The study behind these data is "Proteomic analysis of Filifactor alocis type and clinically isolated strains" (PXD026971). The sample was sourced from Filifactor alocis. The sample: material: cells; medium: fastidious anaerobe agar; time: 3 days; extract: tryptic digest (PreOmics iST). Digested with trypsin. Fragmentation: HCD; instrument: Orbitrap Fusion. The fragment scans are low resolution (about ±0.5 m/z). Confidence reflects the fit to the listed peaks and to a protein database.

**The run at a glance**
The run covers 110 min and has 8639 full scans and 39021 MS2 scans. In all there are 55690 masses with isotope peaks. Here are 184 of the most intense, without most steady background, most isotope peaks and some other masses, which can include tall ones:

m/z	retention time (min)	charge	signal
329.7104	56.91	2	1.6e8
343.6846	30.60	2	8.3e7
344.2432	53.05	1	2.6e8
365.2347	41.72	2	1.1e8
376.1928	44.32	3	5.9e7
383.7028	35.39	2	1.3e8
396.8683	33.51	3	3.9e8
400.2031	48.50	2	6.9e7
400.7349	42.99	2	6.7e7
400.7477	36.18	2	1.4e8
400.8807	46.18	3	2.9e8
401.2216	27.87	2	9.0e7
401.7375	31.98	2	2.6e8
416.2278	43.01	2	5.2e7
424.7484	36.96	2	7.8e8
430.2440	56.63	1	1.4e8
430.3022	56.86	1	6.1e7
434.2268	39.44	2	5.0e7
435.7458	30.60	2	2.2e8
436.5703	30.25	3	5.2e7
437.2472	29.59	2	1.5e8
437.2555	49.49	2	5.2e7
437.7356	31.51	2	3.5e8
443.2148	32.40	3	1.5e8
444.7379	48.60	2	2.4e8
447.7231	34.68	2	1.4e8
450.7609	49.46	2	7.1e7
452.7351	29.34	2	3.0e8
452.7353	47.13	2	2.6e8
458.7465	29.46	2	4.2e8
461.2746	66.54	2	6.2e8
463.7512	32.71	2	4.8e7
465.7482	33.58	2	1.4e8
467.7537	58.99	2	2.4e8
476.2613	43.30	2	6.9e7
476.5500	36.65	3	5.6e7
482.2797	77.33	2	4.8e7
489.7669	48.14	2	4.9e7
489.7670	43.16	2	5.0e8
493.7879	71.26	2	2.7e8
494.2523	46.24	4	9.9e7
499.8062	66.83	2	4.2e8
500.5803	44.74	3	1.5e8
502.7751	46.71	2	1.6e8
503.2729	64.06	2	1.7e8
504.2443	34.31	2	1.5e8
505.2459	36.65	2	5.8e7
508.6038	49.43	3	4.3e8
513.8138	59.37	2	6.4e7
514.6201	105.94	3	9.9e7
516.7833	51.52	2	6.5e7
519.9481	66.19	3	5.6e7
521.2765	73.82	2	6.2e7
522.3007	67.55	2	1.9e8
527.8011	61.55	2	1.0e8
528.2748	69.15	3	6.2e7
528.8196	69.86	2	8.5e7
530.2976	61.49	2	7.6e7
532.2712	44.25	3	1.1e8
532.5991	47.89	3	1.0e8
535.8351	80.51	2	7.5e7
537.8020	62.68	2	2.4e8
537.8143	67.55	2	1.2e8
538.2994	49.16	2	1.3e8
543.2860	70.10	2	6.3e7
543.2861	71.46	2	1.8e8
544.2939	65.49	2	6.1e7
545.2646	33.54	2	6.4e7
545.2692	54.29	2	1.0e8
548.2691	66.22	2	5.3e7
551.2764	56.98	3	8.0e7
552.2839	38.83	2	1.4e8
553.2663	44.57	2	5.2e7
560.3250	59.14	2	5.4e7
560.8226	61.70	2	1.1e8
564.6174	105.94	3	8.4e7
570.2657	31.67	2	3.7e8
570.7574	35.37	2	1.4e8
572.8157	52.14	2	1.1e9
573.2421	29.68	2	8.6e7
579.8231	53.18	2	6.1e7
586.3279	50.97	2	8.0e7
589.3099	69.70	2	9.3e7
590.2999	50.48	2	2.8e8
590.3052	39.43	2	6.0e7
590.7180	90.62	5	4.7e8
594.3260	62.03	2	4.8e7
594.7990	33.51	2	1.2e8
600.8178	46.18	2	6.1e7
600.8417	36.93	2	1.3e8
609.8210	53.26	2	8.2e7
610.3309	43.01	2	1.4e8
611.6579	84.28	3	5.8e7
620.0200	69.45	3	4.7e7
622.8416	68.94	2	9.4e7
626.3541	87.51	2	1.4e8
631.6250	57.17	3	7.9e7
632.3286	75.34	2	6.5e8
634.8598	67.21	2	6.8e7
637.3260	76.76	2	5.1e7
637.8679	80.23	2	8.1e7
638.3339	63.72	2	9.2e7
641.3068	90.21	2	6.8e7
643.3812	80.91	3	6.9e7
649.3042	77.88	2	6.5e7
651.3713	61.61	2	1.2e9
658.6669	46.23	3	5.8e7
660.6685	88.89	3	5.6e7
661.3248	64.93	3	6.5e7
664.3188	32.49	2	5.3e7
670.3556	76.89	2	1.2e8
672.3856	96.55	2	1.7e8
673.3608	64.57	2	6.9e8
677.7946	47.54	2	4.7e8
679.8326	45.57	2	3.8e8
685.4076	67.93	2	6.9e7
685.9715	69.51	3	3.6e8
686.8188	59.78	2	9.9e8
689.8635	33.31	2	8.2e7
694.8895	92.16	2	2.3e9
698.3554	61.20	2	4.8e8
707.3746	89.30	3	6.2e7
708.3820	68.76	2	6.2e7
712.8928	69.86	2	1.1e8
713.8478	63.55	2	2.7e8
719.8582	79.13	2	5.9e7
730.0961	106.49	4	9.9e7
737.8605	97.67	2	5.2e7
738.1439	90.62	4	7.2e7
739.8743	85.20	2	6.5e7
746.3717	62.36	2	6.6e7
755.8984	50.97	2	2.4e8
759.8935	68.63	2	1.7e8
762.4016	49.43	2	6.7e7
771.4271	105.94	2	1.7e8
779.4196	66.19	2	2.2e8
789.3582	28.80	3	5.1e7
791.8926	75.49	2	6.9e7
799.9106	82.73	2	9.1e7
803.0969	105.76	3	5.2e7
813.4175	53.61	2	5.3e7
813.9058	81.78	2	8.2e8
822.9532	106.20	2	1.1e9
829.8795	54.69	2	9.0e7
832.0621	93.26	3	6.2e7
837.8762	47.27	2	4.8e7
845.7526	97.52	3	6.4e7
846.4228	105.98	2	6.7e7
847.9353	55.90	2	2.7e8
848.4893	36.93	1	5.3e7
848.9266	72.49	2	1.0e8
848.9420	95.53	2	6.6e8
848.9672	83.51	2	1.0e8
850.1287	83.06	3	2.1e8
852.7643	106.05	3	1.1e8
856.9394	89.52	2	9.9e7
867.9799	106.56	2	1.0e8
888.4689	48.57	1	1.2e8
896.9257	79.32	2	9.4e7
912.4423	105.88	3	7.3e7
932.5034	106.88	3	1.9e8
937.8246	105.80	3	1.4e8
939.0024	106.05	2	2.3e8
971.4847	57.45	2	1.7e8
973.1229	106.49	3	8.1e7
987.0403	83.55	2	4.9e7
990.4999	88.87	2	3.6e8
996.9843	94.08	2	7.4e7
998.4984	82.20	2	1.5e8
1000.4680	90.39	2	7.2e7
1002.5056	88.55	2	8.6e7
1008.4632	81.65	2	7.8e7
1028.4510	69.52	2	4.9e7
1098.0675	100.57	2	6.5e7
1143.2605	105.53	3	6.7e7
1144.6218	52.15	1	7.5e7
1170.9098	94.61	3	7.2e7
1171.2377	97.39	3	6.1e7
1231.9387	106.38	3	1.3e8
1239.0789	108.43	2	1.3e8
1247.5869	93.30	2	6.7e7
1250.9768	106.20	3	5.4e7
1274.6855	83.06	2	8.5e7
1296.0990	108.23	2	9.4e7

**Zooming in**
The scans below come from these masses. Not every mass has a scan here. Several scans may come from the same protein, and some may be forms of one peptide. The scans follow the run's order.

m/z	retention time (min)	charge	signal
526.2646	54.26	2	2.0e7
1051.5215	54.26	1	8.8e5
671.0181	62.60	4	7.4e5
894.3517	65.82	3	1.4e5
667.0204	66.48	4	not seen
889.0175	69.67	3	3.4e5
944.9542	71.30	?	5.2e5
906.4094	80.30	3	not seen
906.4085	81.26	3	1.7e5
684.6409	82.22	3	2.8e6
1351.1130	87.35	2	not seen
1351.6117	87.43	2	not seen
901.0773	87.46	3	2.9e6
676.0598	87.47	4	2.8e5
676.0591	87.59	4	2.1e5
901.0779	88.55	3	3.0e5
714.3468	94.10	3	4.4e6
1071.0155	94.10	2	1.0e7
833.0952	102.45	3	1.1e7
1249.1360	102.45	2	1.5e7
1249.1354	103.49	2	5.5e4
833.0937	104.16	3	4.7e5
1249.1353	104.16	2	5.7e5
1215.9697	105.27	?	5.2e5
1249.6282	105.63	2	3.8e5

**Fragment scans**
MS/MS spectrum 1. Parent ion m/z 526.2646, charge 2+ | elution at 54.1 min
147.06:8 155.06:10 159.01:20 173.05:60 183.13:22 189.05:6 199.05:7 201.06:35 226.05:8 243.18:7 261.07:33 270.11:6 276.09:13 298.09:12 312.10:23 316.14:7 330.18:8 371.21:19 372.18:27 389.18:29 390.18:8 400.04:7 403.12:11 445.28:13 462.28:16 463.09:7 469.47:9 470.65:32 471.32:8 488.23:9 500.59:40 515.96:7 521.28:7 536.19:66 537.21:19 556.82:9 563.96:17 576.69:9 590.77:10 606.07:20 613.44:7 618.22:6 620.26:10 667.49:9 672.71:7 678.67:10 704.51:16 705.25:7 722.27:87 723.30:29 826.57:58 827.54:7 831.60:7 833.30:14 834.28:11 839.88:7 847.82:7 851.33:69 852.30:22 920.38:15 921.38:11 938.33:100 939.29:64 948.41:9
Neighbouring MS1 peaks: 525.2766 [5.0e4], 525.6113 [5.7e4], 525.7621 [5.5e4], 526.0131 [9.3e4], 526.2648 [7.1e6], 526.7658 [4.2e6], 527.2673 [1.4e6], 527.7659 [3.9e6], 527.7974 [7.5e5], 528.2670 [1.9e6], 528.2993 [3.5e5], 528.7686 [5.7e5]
Proposed peptide: LSEWFQNK
Confidence: 99%
Protein: Uncharacterized protein (HMPREF0389_00225, D6GRL9)
Fragment matches:
147.06,y1
159.01,imm(W)
173.05,a2
183.13,b2-H2O
201.06,b2
243.18,y2-H2O
261.07,y2
312.10,b3-H2O
330.18,b3
371.21,y3-H2O
389.18,y3
390.18,y3 M+1
536.19,y4
537.21,y4 M+1
705.25,y5-NH3
722.27,y5
723.30,y5 M+1
833.30,y6-H2O
851.33,y6
852.30,y6 M+1
920.38,y7-H2O
938.33,y7
939.29,y7 M+1

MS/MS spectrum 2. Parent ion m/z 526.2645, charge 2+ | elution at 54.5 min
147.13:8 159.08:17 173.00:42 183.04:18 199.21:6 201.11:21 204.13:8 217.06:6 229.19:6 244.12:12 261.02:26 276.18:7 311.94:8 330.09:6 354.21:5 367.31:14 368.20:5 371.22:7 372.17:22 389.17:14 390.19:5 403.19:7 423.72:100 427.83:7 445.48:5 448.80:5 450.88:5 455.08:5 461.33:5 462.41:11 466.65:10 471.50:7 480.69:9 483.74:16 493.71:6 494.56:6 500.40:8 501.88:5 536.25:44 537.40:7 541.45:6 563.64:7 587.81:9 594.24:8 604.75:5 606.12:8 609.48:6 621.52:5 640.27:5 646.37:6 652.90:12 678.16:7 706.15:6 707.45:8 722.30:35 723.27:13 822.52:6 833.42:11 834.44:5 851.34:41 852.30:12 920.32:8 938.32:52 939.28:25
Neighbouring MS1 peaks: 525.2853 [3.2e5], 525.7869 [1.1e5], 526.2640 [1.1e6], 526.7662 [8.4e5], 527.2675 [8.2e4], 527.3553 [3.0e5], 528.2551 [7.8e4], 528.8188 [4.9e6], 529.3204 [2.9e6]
Same precursor as scan 1 and at about the same time. Shared peaks include scan 1's b3, y1, y2, y3, y4, y5, y6 and y7.
Proposed peptide: LSEWFQNK
Confidence: 99%
Protein: Uncharacterized protein (HMPREF0389_00225, D6GRL9)
Fragment matches:
147.13,y1
159.08,imm(W)
173.00,a2
183.04,b2-H2O
201.11,b2
244.12,y2-NH3
261.02,y2
330.09,b3
371.22,y3-H2O
372.17,y3-NH3
389.17,y3
390.19,y3 M+1
536.25,y4
537.40,y4 M+1
722.30,y5
723.27,y5 M+1
833.42,y6-H2O
834.44,y6-H2O M+1
851.34,y6
852.30,y6 M+1
920.32,y7-H2O
938.32,y7
939.28,y7 M+1

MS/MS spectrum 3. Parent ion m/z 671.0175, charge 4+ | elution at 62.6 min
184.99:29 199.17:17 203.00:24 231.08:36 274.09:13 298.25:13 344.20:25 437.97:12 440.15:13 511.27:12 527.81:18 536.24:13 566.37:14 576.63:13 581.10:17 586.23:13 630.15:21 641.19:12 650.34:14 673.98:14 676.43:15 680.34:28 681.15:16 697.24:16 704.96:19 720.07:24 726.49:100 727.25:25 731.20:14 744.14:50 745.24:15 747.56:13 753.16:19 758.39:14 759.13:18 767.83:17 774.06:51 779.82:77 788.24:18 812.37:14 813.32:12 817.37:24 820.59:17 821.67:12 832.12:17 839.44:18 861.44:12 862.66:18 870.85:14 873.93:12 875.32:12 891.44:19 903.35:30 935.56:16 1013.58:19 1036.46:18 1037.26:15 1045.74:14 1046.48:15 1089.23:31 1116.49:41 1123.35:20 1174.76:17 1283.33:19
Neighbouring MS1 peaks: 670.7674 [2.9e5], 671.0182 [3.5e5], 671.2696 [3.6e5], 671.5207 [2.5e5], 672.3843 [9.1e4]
Proposed peptide: DDIC[Carbamidomethyl]SGYETHGEFDYFNGNHM[Oxidation]R isolated at M+1
Confidence: 98%
Protein: Uncharacterized protein (HMPREF0389_00225, D6GRL9)
Fragment matches:
203.00,a2
231.08,b2
344.20,b3
527.81,y8²⁺
630.15,y5 or b6-H2O
673.98,b12-H2O²⁺
726.49,y18³⁺
779.82,y19³⁺
820.59,y13²⁺
870.85,y14²⁺
891.44,y7
935.56,y15²⁺
1036.46,y8-H2O or y17-H2O²⁺
1045.74,y17²⁺ or b18-H2O²⁺
1089.23,y18²⁺
1283.33,y21²⁺

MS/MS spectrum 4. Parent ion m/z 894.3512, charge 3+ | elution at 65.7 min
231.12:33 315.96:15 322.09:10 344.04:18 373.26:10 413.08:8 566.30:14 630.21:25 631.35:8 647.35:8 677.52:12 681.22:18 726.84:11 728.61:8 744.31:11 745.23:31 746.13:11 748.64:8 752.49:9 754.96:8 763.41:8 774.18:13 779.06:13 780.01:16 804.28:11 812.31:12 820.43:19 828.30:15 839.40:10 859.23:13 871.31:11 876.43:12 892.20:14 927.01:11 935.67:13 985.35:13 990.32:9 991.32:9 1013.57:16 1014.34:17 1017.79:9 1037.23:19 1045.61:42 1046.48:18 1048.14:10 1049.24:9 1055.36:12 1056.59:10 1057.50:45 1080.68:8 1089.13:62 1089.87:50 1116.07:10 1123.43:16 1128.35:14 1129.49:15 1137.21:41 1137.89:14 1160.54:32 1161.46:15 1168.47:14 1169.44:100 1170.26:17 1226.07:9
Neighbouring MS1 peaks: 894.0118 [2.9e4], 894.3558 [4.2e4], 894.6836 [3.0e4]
Proposed peptide: DDIC[Carbamidomethyl]SGYETHGEFDYFN[Deamidated]GNHM[Oxidation]R
Confidence: 80%
Alternative assignments: DDIC[Carbamidomethyl]SGYETHGEFDYFNGN[Deamidated]HM[Oxidation]R (prob. 10%)
Protein: Uncharacterized protein (HMPREF0389_00225, D6GRL9)
Fragment matches under the best match:
231.12,b2
322.09,y2
344.04,b3
373.26,y6²⁺
630.21,y5
631.35,y5 M+1
745.23,y6
746.13,y6 M+1
752.49,y12²⁺
871.31,y14²⁺
892.20,y7
1045.61,y17²⁺
1055.36,y8
1089.13,y18²⁺
1160.54,y19-H2O²⁺
1169.44,y19²⁺
1226.07,y20²⁺

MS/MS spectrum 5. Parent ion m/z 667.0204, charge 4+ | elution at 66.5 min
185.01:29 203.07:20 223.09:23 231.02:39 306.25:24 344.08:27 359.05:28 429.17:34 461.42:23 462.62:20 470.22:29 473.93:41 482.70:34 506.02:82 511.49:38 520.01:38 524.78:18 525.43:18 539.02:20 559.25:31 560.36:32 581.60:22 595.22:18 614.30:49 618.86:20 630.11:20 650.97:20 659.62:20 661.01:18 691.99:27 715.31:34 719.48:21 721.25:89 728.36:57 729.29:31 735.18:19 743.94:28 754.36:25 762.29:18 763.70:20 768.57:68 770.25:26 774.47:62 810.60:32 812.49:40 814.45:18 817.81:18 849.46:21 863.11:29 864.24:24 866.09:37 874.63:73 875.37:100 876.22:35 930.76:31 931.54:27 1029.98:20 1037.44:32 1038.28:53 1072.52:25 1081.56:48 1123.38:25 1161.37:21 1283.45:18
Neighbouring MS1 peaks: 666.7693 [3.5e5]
Proposed peptide: DDIC[Carbamidomethyl]SGYETHGEFDYFNGNHMR isolated at M+1
Confidence: 99%
Protein: Uncharacterized protein (HMPREF0389_00225, D6GRL9)
Fragment matches:
203.07,a2
231.02,b2
306.25,y2
344.08,b3
614.30,y5
630.11,b6-H2O
650.97,y10²⁺
691.99,y17³⁺
715.31,y11²⁺
721.25,y18³⁺
728.36,y6
729.29,y6 M+1
743.94,y12²⁺
774.47,y19³⁺
812.49,y13²⁺
863.11,y14²⁺
875.37,y7
876.22,y7 M+1
1037.44,y17²⁺
1038.28,y8
1161.37,y19²⁺ or b10-NH3
1283.45,y10-NH3

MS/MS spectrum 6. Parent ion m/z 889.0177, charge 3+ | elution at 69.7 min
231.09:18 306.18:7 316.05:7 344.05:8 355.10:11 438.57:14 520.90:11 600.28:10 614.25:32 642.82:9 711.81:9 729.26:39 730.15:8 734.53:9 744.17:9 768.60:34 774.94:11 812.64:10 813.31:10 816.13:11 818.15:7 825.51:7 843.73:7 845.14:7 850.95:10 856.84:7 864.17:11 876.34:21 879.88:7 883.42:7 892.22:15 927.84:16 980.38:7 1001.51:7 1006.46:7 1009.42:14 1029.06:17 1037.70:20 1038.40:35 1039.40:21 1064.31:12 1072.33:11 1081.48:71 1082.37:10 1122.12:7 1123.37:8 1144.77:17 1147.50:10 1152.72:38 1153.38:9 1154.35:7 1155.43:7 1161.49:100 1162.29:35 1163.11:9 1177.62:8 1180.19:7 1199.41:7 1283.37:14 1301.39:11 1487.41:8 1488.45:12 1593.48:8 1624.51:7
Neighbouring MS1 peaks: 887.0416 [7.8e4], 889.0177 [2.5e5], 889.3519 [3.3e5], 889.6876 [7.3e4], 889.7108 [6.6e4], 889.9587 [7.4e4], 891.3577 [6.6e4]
Proposed peptide: DDIC[Carbamidomethyl]SGYETHGEFDYFN[Deamidated]GNHMR
Confidence: 98%
Protein: Uncharacterized protein (HMPREF0389_00225, D6GRL9)
Fragment matches:
231.09,b2
306.18,y2
316.05,a3
344.05,b3
438.57,y7²⁺
614.25,y5
729.26,y6
730.15,y6 M+1
744.17,y12²⁺
774.94,y19³⁺
813.31,y13²⁺
850.95,y21³⁺
876.34,y7
927.84,y15²⁺
1009.42,y16²⁺
1029.06,y17-H2O²⁺
1038.40,y17²⁺
1039.40,y8
1081.48,y18²⁺
1161.49,y19²⁺
1301.39,y10
1624.51,y13

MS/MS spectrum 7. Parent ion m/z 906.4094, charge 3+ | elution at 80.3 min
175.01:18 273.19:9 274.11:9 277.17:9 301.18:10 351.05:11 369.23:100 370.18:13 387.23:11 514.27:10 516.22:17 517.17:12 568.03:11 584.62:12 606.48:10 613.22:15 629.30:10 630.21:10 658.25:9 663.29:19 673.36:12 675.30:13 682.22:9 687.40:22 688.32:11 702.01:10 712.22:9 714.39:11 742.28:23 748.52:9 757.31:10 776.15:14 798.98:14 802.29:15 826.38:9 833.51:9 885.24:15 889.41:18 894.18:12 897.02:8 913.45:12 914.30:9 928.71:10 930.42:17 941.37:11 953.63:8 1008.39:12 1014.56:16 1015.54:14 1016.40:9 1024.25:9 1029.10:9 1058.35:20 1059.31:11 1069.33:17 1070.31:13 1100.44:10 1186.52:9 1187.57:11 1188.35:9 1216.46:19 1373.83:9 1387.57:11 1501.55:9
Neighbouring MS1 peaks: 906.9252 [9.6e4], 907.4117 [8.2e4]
Proposed peptide: HYTLGTEQQQEWM[Oxidation]QDYFFPPR
Confidence: 99%
Protein: Uncharacterized protein (HMPREF0389_00225, D6GRL9)
Fragment matches:
175.01,y1
273.19,a2
301.18,b2
351.05,y3-H2O
369.23,y3
370.18,y3 M+1
516.22,y4
658.25,b11²⁺
663.29,y5
673.36,b6
702.01,y10²⁺
742.28,b12-H2O²⁺
802.29,b7
826.38,y6
894.18,y13²⁺
930.42,b8
941.37,y7
1058.35,b9
1059.31,b9 M+1
1069.33,y8
1070.31,y8 M+1
1186.52,b10
1216.46,y9
1501.55,b12

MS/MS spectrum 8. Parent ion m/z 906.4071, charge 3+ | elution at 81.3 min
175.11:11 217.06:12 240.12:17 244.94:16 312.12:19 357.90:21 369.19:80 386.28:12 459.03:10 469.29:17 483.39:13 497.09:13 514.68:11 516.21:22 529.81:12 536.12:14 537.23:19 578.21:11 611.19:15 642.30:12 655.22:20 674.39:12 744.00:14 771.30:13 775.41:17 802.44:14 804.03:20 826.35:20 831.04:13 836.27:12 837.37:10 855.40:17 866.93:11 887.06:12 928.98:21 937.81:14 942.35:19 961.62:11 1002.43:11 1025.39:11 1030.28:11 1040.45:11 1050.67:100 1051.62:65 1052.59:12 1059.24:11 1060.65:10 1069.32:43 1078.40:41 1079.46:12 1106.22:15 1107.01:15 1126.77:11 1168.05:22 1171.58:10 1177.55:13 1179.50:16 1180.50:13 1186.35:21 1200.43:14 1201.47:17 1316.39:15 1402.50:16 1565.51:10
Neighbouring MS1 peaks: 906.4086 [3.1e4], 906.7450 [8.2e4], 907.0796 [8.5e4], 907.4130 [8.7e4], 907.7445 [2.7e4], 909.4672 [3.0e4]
Same precursor as scan 7. The peaks in common include scan 7's b10, y1, y3, y4, y6 and y8.
Proposed peptide: HYTLGTEQQQEWM[Oxidation]QDYFFPPR
Confidence: 80%
Alternative assignments: HYTLGTEQQQEW[Oxidation]MQDYFFPPR (prob. 10%)
Protein: Uncharacterized protein (HMPREF0389_00225, D6GRL9)
Fragment matches under the best match:
175.11,y1
369.19,y3
497.09,b4-H2O
516.21,y4
529.81,b9²⁺
655.22,b6-H2O
826.35,y6
1040.45,b9-H2O
1069.32,y8
1186.35,b10
1402.50,y10

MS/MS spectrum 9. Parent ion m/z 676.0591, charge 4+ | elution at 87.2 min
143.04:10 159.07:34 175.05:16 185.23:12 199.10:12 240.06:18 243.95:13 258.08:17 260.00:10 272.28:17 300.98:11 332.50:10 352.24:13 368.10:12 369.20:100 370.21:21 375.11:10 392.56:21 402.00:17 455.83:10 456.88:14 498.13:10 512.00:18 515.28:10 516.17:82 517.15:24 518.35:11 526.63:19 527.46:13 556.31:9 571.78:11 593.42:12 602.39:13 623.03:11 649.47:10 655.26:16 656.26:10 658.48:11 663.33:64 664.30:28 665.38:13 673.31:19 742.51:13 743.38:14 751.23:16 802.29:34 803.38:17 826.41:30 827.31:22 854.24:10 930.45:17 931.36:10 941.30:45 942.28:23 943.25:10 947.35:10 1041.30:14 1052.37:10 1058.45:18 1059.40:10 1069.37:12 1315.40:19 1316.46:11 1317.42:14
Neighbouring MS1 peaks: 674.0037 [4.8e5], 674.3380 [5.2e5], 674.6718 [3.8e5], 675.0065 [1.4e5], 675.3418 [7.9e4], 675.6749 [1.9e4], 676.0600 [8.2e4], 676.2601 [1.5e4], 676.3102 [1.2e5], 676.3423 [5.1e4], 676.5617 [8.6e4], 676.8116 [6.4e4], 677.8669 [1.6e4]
Compared with scan 7, this peptide measures about 16.00 Da lighter. The peaks in common include scan 7's b11²⁺, y1, y3, y4, y5, y6, y7 and y8.
Proposed peptide: HYTLGTEQQQEWMQDYFFPPR
Confidence: 99%
Protein: Uncharacterized protein (HMPREF0389_00225, D6GRL9)
Fragment matches:
159.07,imm(W)
175.05,y1
185.23,y3²⁺
258.08,b4²⁺
272.28,y2
300.98,b2
352.24,y3-NH3
369.20,y3
370.21,y3 M+1
402.00,b3 or b7²⁺
515.28,b4
516.17,y4
517.15,y4 M+1
649.47,b11-H2O²⁺
655.26,b6-H2O
658.48,b11²⁺
663.33,y5
664.30,y5 M+1
673.31,b6
742.51,b12-H2O²⁺
751.23,b12²⁺
802.29,b7
803.38,b7 M+1
826.41,y6
930.45,b8
931.36,b8 M+1
941.30,y7
942.28,y7 M+1
1052.37,y8-NH3
1058.45,b9
1059.40,b9 M+1
1069.37,y8
1315.40,b11
1316.46,b11 M+1

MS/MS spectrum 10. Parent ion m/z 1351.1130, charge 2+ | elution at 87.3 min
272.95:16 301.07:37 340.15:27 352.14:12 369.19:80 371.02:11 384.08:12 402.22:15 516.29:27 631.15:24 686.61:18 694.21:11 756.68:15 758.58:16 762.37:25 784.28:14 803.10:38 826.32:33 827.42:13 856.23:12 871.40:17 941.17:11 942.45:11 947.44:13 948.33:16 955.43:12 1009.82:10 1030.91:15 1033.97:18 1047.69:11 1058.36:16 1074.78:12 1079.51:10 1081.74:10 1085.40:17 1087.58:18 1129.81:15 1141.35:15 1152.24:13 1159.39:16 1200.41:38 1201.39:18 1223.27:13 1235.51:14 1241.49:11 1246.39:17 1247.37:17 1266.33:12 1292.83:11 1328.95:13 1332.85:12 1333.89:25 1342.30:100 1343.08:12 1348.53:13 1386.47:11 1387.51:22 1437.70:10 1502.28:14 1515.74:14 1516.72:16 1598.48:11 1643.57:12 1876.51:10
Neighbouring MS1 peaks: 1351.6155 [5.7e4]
Same neutral mass as scan 9, in a different charge state and at about the same time. The peaks in common include that scan's b2, b9, y3, y4 and y6.
Proposed peptide: HYTLGTEQQQEWMQDYFFPPR
Confidence: 99%
Protein: Uncharacterized protein (HMPREF0389_00225, D6GRL9)
Fragment matches:
272.95,a2
301.07,b2
352.14,y3-NH3
369.19,y3
384.08,b3-H2O
402.22,b3
516.29,y4
694.21,y10²⁺
784.28,b7-H2O
826.32,y6
827.42,y6 M+1
1058.36,b9
1200.41,y9
1201.39,y9 M+1
1342.30,precursor-H2O²⁺
1386.47,y10
1515.74,y11
1516.72,y11 M+1
1643.57,y12

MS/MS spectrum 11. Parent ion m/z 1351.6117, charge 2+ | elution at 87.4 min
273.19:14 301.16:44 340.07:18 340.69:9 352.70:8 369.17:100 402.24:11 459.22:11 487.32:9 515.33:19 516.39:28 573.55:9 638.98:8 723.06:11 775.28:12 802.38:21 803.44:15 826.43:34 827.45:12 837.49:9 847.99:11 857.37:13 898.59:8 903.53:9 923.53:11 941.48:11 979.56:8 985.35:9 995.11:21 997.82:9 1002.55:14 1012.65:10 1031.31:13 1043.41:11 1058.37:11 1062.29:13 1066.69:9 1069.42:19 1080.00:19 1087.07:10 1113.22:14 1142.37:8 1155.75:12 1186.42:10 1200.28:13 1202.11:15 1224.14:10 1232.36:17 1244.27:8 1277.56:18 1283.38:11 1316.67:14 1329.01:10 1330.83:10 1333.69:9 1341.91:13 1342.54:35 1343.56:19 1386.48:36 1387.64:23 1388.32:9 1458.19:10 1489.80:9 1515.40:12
Proposed peptide: HYTLGTEQQQEWMQDYFFPPR isolated at M+1
Confidence: 98%
Protein: Uncharacterized protein (HMPREF0389_00225, D6GRL9)
Fragment matches:
273.19,a2
301.16,b2
369.17,y3
402.24,b3
487.32,a4
515.33,b4
516.39,y4
802.38,b7
826.43,y6
827.45,y6 M+1
923.53,y7-H2O
941.48,y7
1058.37,b9
1069.42,y8
1186.42,b10
1342.54,precursor-H2O²⁺
1386.48,y10
1387.64,y10 M+1

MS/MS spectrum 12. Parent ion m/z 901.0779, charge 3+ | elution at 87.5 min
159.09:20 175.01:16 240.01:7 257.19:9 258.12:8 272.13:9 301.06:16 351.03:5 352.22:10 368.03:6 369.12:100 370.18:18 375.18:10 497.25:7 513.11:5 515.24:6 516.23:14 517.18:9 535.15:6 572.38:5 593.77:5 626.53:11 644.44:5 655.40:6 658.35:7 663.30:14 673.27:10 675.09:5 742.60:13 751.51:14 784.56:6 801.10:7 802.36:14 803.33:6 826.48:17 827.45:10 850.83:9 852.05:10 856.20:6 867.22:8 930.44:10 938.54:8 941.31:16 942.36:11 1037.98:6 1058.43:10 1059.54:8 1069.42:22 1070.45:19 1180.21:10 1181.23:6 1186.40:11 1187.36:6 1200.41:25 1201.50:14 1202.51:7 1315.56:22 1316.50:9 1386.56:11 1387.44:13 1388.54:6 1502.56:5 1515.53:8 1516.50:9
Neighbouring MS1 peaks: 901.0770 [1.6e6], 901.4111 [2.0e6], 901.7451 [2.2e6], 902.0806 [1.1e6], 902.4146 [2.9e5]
The same neutral mass as scan 10, at another charge and at about the same time. Recurring here: that scan's b2, b9, y3, y4, y6, y9, y10 and y11.
Proposed peptide: HYTLGTEQQQEWMQDYFFPPR
Confidence: 99%
Protein: Uncharacterized protein (HMPREF0389_00225, D6GRL9)
Fragment matches:
159.09,imm(W)
175.01,y1
272.13,y2
301.06,b2
352.22,y3-NH3
369.12,y3
370.18,y3 M+1
497.25,b4-H2O
515.24,b4
516.23,y4
535.15,y8²⁺
572.38,b5
593.77,b10²⁺
655.40,b6-H2O
658.35,b11²⁺
663.30,y5
673.27,b6
751.51,b12²⁺
802.36,b7
803.33,b7 M+1
826.48,y6
827.45,y6 M+1
930.44,b8
938.54,b15²⁺
941.31,y7
942.36,y7 M+1
1058.43,b9
1059.54,b9 M+1
1069.42,y8
1186.40,b10
1187.36,b10 M+1
1200.41,y9
1201.50,y9 M+1
1315.56,b11
1316.50,b11 M+1
1386.56,y10
1515.53,y11
1516.50,y11 M+1

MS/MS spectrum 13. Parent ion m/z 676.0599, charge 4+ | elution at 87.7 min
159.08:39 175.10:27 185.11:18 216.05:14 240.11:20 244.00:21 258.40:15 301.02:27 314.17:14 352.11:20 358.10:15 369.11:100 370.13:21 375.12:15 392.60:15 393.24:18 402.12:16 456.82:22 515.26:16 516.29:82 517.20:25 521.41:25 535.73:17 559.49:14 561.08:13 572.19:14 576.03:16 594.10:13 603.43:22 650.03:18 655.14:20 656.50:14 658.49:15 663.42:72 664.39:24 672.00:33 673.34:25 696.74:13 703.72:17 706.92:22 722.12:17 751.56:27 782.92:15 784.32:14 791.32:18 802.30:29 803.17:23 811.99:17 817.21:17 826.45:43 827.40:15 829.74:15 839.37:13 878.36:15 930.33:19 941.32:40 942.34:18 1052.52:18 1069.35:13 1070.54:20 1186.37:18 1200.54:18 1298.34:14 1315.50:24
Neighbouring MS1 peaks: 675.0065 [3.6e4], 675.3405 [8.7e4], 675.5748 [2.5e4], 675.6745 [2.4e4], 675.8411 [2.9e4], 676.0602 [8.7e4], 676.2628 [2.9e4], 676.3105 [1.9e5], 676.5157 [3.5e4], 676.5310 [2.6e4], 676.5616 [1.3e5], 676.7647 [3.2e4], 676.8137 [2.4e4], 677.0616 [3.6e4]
Same neutral mass as scan 10, in a different charge state and at about the same time. Recurring here: that scan's b2, b3, y3, y4, y6 and y9.
Proposed peptide: HYTLGTEQQQEWMQDYFFPPR
Confidence: 99%
Protein: Uncharacterized protein (HMPREF0389_00225, D6GRL9)
Fragment matches:
159.08,imm(W)
175.10,y1
185.11,y3²⁺
301.02,b2
352.11,y3-NH3
369.11,y3
370.13,y3 M+1
402.12,b3
515.26,b4
516.29,y4
517.20,y4 M+1
572.19,b5
594.10,b10²⁺
658.49,b11²⁺
663.42,y5
664.39,y5 M+1
673.34,b6
751.56,b12²⁺
784.32,b7-H2O
802.30,b7
817.21,b13²⁺
826.45,y6
827.40,y6 M+1
930.33,b8
941.32,y7
942.34,y7 M+1
1052.52,y8-NH3
1069.35,y8
1186.37,b10
1200.54,y9
1315.50,b11

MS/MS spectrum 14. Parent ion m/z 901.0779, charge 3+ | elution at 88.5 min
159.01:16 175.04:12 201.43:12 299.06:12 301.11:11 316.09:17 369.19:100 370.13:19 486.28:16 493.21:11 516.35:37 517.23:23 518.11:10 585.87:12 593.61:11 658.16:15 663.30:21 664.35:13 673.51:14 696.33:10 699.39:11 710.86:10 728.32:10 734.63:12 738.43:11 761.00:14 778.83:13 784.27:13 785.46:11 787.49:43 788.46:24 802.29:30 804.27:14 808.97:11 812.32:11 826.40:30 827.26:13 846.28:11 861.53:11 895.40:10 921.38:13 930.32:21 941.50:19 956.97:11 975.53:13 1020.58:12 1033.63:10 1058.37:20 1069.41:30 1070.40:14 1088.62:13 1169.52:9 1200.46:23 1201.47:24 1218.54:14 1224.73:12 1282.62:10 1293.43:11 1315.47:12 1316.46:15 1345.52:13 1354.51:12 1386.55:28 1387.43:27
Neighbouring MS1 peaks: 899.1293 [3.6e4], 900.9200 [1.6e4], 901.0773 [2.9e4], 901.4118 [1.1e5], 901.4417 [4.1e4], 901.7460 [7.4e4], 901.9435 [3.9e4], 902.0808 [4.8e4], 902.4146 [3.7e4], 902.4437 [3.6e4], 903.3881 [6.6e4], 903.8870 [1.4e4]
The same precursor as scan 12. The peaks in common include that scan's y1, y3, y4, y5, y6, y8, y9 and y10.
Proposed peptide: HYTLGTEQQQEWMQDYFFPPR
Confidence: 99%
Protein: Uncharacterized protein (HMPREF0389_00225, D6GRL9)
Fragment matches:
159.01,imm(W)
175.04,y1
201.43,b3²⁺
301.11,b2
369.19,y3
370.13,y3 M+1
516.35,y4
593.61,b10²⁺
658.16,b11²⁺
663.30,y5
784.27,b7-H2O
802.29,b7
826.40,y6
827.26,y6 M+1
930.32,b8
941.50,y7 or y14-H2O²⁺
1058.37,b9
1069.41,y8
1070.40,y8 M+1
1200.46,y9
1201.47,y19²⁺
1282.62,y20²⁺
1315.47,b11
1386.55,y10
1387.43,y10 M+1

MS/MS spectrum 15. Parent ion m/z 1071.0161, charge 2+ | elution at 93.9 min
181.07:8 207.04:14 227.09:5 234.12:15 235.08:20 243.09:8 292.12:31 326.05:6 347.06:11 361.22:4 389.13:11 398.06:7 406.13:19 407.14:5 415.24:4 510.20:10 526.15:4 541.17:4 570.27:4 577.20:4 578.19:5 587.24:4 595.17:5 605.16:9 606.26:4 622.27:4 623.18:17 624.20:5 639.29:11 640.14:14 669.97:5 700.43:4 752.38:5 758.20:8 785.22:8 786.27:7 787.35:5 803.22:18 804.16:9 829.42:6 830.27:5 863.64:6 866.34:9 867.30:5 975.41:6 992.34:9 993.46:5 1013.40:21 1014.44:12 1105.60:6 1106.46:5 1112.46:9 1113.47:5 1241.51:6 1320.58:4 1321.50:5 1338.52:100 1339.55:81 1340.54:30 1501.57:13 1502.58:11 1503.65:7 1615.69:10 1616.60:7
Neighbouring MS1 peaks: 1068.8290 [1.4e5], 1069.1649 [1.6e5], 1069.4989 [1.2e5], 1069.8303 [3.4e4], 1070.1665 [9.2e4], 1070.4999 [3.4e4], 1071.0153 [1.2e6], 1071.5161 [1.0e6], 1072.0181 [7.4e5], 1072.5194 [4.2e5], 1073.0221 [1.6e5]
Proposed peptide: SFYQNYPEVFNLEYISK
Confidence: 99%
Protein: Uncharacterized protein (HMPREF0389_00225, D6GRL9)
Fragment matches:
207.04,a2
234.12,y2
235.08,b2
347.06,y3
398.06,b3
510.20,y4
526.15,b4
623.18,b5-NH3
624.20,b5-NH3 M+1
639.29,y5
640.14,b5
669.97,y11²⁺
752.38,y6
785.22,b6-H2O
803.22,b6
804.16,b6 M+1
866.34,y7
867.30,y7 M+1
1013.40,y8
1014.44,y8 M+1
1112.46,y9
1113.47,y9 M+1
1241.51,y10
1320.58,y11-H2O
1321.50,y11-NH3
1338.52,y11
1339.55,y11 M+1
1501.57,y12
1615.69,y13
1616.60,y13 M+1

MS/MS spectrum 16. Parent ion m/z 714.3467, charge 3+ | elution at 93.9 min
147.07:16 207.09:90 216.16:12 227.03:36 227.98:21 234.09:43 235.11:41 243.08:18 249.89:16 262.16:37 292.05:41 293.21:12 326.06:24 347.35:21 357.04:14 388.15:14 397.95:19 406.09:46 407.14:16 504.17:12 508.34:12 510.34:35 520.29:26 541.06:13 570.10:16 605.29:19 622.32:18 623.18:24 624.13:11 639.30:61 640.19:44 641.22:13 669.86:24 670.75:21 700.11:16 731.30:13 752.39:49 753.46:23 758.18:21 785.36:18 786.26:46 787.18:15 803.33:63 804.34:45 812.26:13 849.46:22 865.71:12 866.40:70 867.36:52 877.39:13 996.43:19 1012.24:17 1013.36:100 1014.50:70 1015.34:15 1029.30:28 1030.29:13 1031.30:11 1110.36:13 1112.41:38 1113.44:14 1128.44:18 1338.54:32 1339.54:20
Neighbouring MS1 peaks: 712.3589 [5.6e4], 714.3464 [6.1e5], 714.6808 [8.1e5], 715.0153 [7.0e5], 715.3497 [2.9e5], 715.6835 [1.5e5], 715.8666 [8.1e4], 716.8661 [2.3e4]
The same neutral mass as scan 15, in a different charge state and at about the same time. Shared peaks include that scan's y4, y5, y6, y7, y8, y9, y11 and y11²⁺.
Proposed peptide: SFYQNYPEVFNLEYISK
Confidence: 99%
Protein: Uncharacterized protein (HMPREF0389_00225, D6GRL9)
Fragment matches:
147.07,y1
207.09,a2
216.16,y2-H2O
234.09,y2
347.35,y3
397.95,b3
510.34,y4
622.32,y5-NH3 or b5-H2O
623.18,b5-NH3
624.13,b5-NH3 M+1
639.30,y5
669.86,y11²⁺
752.39,y6
753.46,y6 M+1
785.36,b6-H2O
786.26,b6-NH3
787.18,b6-NH3 M+1
803.33,b6
849.46,y7-NH3
866.40,y7
996.43,y8-NH3
1013.36,y8
1014.50,y8 M+1
1029.30,b8
1030.29,b8 M+1
1110.36,b9-H2O
1112.41,y9
1113.44,y9 M+1
1128.44,b9
1338.54,y11
1339.54,y11 M+1

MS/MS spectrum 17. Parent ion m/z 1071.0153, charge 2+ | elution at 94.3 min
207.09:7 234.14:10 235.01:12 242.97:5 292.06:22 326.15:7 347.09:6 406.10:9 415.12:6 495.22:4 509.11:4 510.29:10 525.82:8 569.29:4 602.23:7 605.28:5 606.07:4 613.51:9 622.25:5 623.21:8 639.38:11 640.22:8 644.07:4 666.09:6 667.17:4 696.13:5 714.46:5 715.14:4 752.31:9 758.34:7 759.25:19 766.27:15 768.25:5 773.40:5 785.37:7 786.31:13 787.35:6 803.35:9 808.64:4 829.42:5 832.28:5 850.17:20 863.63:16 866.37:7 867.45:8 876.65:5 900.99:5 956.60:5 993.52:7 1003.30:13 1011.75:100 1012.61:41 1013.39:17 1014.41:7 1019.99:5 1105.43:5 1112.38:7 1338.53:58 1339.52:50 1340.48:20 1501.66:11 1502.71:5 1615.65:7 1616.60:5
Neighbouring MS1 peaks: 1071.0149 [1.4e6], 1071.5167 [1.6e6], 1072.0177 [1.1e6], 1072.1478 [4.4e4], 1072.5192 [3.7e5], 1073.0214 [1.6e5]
Same precursor as scan 15 and at about the same time. Recurring here: scan 15's y4, y5, y6, y7, y9, y11, y12 and y13.
Proposed peptide: SFYQNYPEVFNLEYISK
Confidence: 99%
Protein: Uncharacterized protein (HMPREF0389_00225, D6GRL9)
Fragment matches:
207.09,a2
234.14,y2
235.01,b2
347.09,y3
509.11,b4-NH3
510.29,y4
623.21,b5-NH3
639.38,y5
752.31,y6
785.37,b6-H2O
786.31,b6-NH3
787.35,b6-NH3 M+1
803.35,b6
863.63,y14-H2O²⁺
866.37,y7
1112.38,y9
1338.53,y11
1339.52,y11 M+1
1501.66,y12
1615.65,y13
1616.60,y13 M+1

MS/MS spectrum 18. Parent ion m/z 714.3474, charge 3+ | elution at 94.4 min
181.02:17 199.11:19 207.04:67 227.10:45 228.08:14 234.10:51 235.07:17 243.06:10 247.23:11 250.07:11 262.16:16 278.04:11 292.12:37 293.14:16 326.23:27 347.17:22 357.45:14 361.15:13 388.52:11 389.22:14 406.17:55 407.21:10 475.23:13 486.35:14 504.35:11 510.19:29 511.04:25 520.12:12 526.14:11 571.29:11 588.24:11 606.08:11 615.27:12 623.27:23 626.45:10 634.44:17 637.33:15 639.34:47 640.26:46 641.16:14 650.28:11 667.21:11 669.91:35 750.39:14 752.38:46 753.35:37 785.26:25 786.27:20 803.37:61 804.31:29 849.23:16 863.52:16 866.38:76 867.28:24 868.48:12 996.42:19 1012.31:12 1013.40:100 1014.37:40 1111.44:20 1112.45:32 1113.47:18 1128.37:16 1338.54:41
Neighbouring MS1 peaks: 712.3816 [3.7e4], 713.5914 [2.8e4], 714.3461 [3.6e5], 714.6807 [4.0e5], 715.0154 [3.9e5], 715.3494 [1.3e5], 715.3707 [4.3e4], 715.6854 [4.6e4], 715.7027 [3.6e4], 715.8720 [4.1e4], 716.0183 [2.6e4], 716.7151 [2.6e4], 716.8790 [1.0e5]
The same precursor as scan 16 and at about the same time. The peaks in common include that scan's y4, y5, y6, y7, y8, y9, y11 and y11²⁺.
Proposed peptide: SFYQNYPEVFNLEYISK
Confidence: 99%
Protein: Uncharacterized protein (HMPREF0389_00225, D6GRL9)
Fragment matches:
207.04,a2
234.10,y2
347.17,y3
510.19,y4
526.14,b4
623.27,b5-NH3
639.34,y5
669.91,y11²⁺
752.38,y6
785.26,b6-H2O
803.37,b6
804.31,b6 M+1
863.52,y14-H2O²⁺
866.38,y7
867.28,y7 M+1
996.42,y8-NH3
1012.31,b8-NH3
1013.40,y8
1014.37,y8 M+1
1111.44,b9-NH3
1112.45,y9
1113.47,y9 M+1
1128.37,b9
1338.54,y11

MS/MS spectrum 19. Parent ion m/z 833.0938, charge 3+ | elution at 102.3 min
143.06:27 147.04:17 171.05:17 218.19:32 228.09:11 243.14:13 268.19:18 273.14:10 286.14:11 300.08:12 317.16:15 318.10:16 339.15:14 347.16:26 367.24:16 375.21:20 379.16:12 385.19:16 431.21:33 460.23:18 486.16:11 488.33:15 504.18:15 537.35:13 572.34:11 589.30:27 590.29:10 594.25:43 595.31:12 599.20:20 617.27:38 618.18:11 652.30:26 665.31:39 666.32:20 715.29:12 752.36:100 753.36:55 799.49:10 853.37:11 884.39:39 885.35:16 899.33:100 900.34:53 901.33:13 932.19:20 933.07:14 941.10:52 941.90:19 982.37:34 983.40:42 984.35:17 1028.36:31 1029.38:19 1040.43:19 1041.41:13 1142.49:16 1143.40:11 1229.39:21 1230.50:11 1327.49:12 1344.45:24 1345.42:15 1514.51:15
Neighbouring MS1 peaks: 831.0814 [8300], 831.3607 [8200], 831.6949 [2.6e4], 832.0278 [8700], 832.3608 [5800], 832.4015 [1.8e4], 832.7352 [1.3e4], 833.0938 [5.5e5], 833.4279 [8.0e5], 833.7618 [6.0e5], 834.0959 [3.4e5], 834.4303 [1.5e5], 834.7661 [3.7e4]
Proposed peptide: GIGFLEPGIVGLDSNEFSAYNVAK
Confidence: 99%
Protein: Uncharacterized protein (HMPREF0389_00225, D6GRL9)
Fragment matches:
143.06,a2
147.04,y1
171.05,b2
218.19,y2
228.09,b3
300.08,y3-NH3
317.16,y3
347.16,a4
375.21,b4
431.21,y4
460.23,a5
488.33,b5
589.30,a6
594.25,y5
595.31,y5 M+1
599.20,b6-H2O
617.27,b6
618.18,b6 M+1
665.31,y6
666.32,y6 M+1
752.36,y7
753.36,y7 M+1
884.39,b9
885.35,b9 M+1
899.33,y8
900.34,y8 M+1
941.10,y18²⁺
983.40,b10
984.35,b10 M+1
1028.36,y9
1029.38,y9 M+1
1040.43,b11
1041.41,b11 M+1
1142.49,y10
1143.40,y10 M+1
1229.39,y11
1230.50,y11 M+1
1344.45,y12
1345.42,y12 M+1
1514.51,y14

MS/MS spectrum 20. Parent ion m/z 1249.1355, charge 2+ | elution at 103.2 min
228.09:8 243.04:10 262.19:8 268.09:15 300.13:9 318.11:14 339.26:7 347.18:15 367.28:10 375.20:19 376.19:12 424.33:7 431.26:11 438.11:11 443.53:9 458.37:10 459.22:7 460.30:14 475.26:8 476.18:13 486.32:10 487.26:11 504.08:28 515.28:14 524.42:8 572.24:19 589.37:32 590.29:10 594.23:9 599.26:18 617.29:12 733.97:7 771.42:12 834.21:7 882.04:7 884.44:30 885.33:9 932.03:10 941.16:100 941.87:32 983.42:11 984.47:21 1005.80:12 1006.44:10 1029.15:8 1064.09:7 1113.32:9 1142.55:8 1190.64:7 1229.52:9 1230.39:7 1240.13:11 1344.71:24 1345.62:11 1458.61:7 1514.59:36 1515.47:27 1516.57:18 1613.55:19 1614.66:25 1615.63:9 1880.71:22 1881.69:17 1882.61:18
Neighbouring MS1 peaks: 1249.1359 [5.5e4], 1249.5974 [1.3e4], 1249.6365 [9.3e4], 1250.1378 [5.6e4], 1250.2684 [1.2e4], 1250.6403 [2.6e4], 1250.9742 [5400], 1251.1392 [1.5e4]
Same neutral mass as scan 19, in a different charge state. Shared peaks include scan 19's b10, y4, y5, y10, y11, y12, y14 and y18²⁺.
Proposed peptide: GIGFLEPGIVGLDSNEFSAYNVAK
Confidence: 99%
Protein: Uncharacterized protein (HMPREF0389_00225, D6GRL9)
Fragment matches:
228.09,b3
300.13,y3-NH3
347.18,a4
375.20,b4
431.26,y4
460.30,a5
589.37,a6
594.23,y5
599.26,b6-H2O
617.29,b6
771.42,b8
884.44,b9
885.33,b9 M+1
932.03,y18-H2O²⁺
941.16,y18²⁺
983.42,b10
1005.80,y19²⁺
1142.55,y10
1229.52,y11
1230.39,y11 M+1
1240.13,precursor-H2O²⁺
1344.71,y12
1345.62,y12 M+1
1514.59,y14
1515.47,y14 M+1
1613.55,y15
1880.71,y18
1881.69,y18 M+1

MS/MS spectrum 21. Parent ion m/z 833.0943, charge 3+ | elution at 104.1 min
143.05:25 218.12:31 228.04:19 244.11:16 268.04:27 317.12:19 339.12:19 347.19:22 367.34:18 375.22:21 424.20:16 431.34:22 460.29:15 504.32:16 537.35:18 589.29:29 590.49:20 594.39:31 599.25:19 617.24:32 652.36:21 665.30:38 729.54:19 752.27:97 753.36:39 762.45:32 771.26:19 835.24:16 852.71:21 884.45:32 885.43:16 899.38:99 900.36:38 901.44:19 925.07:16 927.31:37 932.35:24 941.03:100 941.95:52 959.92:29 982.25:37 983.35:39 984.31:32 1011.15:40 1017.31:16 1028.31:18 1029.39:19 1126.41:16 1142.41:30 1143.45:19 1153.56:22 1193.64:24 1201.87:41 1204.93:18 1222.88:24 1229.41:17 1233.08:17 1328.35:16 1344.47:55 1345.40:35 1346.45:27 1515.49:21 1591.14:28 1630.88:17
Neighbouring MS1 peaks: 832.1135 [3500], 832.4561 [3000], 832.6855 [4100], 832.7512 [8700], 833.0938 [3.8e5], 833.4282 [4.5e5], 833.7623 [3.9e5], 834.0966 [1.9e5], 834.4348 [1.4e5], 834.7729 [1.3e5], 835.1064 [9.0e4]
Same precursor as scan 19, but 2 min later. The peaks in common include scan 19's y6, y7, y8, y9, y10, y11, y12 and y18²⁺.
Proposed peptide: GIGFLEPGIVGLDSNEFSAYNVAK
Confidence: 99%
Protein: Uncharacterized protein (HMPREF0389_00225, D6GRL9)
Fragment matches:
143.05,a2
218.12,y2
228.04,b3
317.12,y3
375.22,b4
589.29,a6
594.39,y5
599.25,b6-H2O
617.24,b6
665.30,y6
729.54,y13²⁺
752.27,y7
753.36,y7 M+1
771.26,b8
884.45,b9
885.43,b9 M+1
899.38,y8
900.36,y8 M+1
932.35,y18-NH3²⁺ or y18-H2O²⁺
941.03,y18²⁺
983.35,b10
1028.31,y9
1142.41,y10
1143.45,y10 M+1
1153.56,b12
1229.41,y11
1344.47,y12
1345.40,y12 M+1

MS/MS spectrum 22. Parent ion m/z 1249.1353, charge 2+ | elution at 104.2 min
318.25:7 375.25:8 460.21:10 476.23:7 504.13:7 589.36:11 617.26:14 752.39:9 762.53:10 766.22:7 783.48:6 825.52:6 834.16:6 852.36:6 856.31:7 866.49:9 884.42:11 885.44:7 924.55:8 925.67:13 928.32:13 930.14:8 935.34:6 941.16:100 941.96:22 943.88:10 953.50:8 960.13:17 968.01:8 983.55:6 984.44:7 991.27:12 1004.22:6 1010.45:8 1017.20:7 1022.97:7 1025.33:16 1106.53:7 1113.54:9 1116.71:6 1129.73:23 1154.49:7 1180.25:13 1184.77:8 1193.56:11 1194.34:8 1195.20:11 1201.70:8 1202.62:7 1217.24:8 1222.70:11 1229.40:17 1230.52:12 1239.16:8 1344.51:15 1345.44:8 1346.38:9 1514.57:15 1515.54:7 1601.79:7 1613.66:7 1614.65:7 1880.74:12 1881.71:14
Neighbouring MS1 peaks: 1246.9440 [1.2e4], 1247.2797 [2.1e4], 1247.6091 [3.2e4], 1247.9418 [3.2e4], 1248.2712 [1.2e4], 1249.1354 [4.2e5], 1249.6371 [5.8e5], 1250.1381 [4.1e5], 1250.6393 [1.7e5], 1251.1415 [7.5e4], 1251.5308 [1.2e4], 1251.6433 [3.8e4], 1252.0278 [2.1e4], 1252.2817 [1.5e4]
Same precursor as scan 20. The peaks in common include scan 20's b9, b10, y11, y12, y14, y15, y18 and y18²⁺.
Proposed peptide: GIGFLEPGIVGLDSNEFSAYNVAK
Confidence: 90%
Protein: Uncharacterized protein (HMPREF0389_00225, D6GRL9)
Fragment matches:
375.25,b4
460.21,a5
589.36,a6
617.26,b6
752.39,y7
856.31,a9
866.49,b9-H2O
884.42,b9
885.44,b9 M+1
941.16,y18²⁺
983.55,b10
1010.45,y9-H2O
1229.40,y11
1230.52,y11 M+1
1344.51,y12
1345.44,y12 M+1
1514.57,y14
1515.54,y14 M+1
1613.66,y15
1614.65,y15 M+1
1880.74,y18
1881.71,y18 M+1

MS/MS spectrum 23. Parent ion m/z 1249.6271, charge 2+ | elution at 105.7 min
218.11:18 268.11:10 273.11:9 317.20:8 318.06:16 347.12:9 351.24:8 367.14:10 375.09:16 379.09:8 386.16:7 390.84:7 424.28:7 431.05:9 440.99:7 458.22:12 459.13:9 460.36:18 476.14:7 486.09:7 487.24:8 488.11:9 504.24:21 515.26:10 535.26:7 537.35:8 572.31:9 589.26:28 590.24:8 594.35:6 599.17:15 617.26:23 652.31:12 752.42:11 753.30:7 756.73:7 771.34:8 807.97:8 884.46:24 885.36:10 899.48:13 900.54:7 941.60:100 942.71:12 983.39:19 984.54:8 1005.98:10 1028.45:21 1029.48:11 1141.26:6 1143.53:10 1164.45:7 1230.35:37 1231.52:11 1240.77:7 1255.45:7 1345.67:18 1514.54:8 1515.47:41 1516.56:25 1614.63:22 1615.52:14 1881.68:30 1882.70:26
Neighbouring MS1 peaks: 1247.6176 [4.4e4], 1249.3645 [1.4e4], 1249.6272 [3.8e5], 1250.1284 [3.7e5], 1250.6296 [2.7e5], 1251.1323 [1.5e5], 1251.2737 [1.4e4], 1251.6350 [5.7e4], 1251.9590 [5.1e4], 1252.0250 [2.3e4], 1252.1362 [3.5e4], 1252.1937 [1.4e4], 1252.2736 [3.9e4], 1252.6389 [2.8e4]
Compared with scan 21, the neutral mass is about 0.98 Da heavier. The peaks in common include that scan's b9, b10, y2, y3, y5, y7, y8 and y9.
Proposed peptide: GIGFLEPGIVGLDSN[Deamidated]EFSAYNVAK
Confidence: 95%
Protein: Uncharacterized protein (HMPREF0389_00225, D6GRL9)
Fragment matches:
218.11,y2
317.20,y3
347.12,a4
375.09,b4
431.05,y4
460.36,a5
488.11,b5
589.26,a6
594.35,y5
599.17,b6-H2O
617.26,b6
752.42,y7
771.34,b8
807.97,y15²⁺
884.46,b9
885.36,b9 M+1
899.48,y8
900.54,y8 M+1
941.60,y18²⁺
983.39,b10
984.54,b10 M+1
1005.98,y19²⁺
1028.45,y9
1029.48,y9 M+1
1143.53,y10
1164.45,y22²⁺
1230.35,y11
1231.52,y11 M+1
1345.67,y12
1515.47,y14
1516.56,y14 M+1
1614.63,y15
1615.52,y15 M+1
1881.68,y18
1882.70,y18 M+1

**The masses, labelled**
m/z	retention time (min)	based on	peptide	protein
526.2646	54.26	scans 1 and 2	LSEWFQNK	Uncharacterized protein (D6GRL9)
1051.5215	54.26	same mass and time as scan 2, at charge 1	LSEWFQNK	Uncharacterized protein (D6GRL9)
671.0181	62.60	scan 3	DDIC[Carbamidomethyl]SGYETHGEFDYFNGNHM[Oxidation]R isolated at M+1	Uncharacterized protein (D6GRL9)
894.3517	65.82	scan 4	DDIC[Carbamidomethyl]SGYETHGEFDYFN[Deamidated]GNHM[Oxidation]R (site uncertain)	Uncharacterized protein (D6GRL9)
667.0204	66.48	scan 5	DDIC[Carbamidomethyl]SGYETHGEFDYFNGNHMR isolated at M+1	Uncharacterized protein (D6GRL9)
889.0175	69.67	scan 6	DDIC[Carbamidomethyl]SGYETHGEFDYFN[Deamidated]GNHMR	Uncharacterized protein (D6GRL9)
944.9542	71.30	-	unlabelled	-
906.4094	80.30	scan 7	HYTLGTEQQQEWM[Oxidation]QDYFFPPR	Uncharacterized protein (D6GRL9)
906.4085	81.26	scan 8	HYTLGTEQQQEWM[Oxidation]QDYFFPPR (site uncertain)	Uncharacterized protein (D6GRL9)
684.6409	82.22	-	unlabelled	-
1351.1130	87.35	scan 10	HYTLGTEQQQEWMQDYFFPPR	Uncharacterized protein (D6GRL9)
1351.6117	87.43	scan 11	HYTLGTEQQQEWMQDYFFPPR isolated at M+1	Uncharacterized protein (D6GRL9)
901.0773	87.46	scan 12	HYTLGTEQQQEWMQDYFFPPR	Uncharacterized protein (D6GRL9)
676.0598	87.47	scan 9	HYTLGTEQQQEWMQDYFFPPR	Uncharacterized protein (D6GRL9)
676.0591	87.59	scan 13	HYTLGTEQQQEWMQDYFFPPR	Uncharacterized protein (D6GRL9)
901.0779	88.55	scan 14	HYTLGTEQQQEWMQDYFFPPR	Uncharacterized protein (D6GRL9)
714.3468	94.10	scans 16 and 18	SFYQNYPEVFNLEYISK	Uncharacterized protein (D6GRL9)
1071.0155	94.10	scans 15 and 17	SFYQNYPEVFNLEYISK	Uncharacterized protein (D6GRL9)
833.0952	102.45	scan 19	GIGFLEPGIVGLDSNEFSAYNVAK	Uncharacterized protein (D6GRL9)
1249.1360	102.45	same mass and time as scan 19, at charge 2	GIGFLEPGIVGLDSNEFSAYNVAK	Uncharacterized protein (D6GRL9)
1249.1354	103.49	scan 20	GIGFLEPGIVGLDSNEFSAYNVAK	Uncharacterized protein (D6GRL9)
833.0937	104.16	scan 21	GIGFLEPGIVGLDSNEFSAYNVAK	Uncharacterized protein (D6GRL9)
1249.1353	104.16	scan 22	GIGFLEPGIVGLDSNEFSAYNVAK	Uncharacterized protein (D6GRL9)
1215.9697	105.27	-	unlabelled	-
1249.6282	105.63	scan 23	GIGFLEPGIVGLDSN[Deamidated]EFSAYNVAK	Uncharacterized protein (D6GRL9)

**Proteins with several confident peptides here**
- Scans 1, 2, 3, 4, 5, 6, 7, 8, 9, 10, 11, 12, 13, 14, 15, 16, 17, 18, 19, 20, 21, 22 and 23: 5 peptides of Uncharacterized protein (HMPREF0389_00225, D6GRL9). These scans cover residues 5-66 and 122-151 of its 405 residues.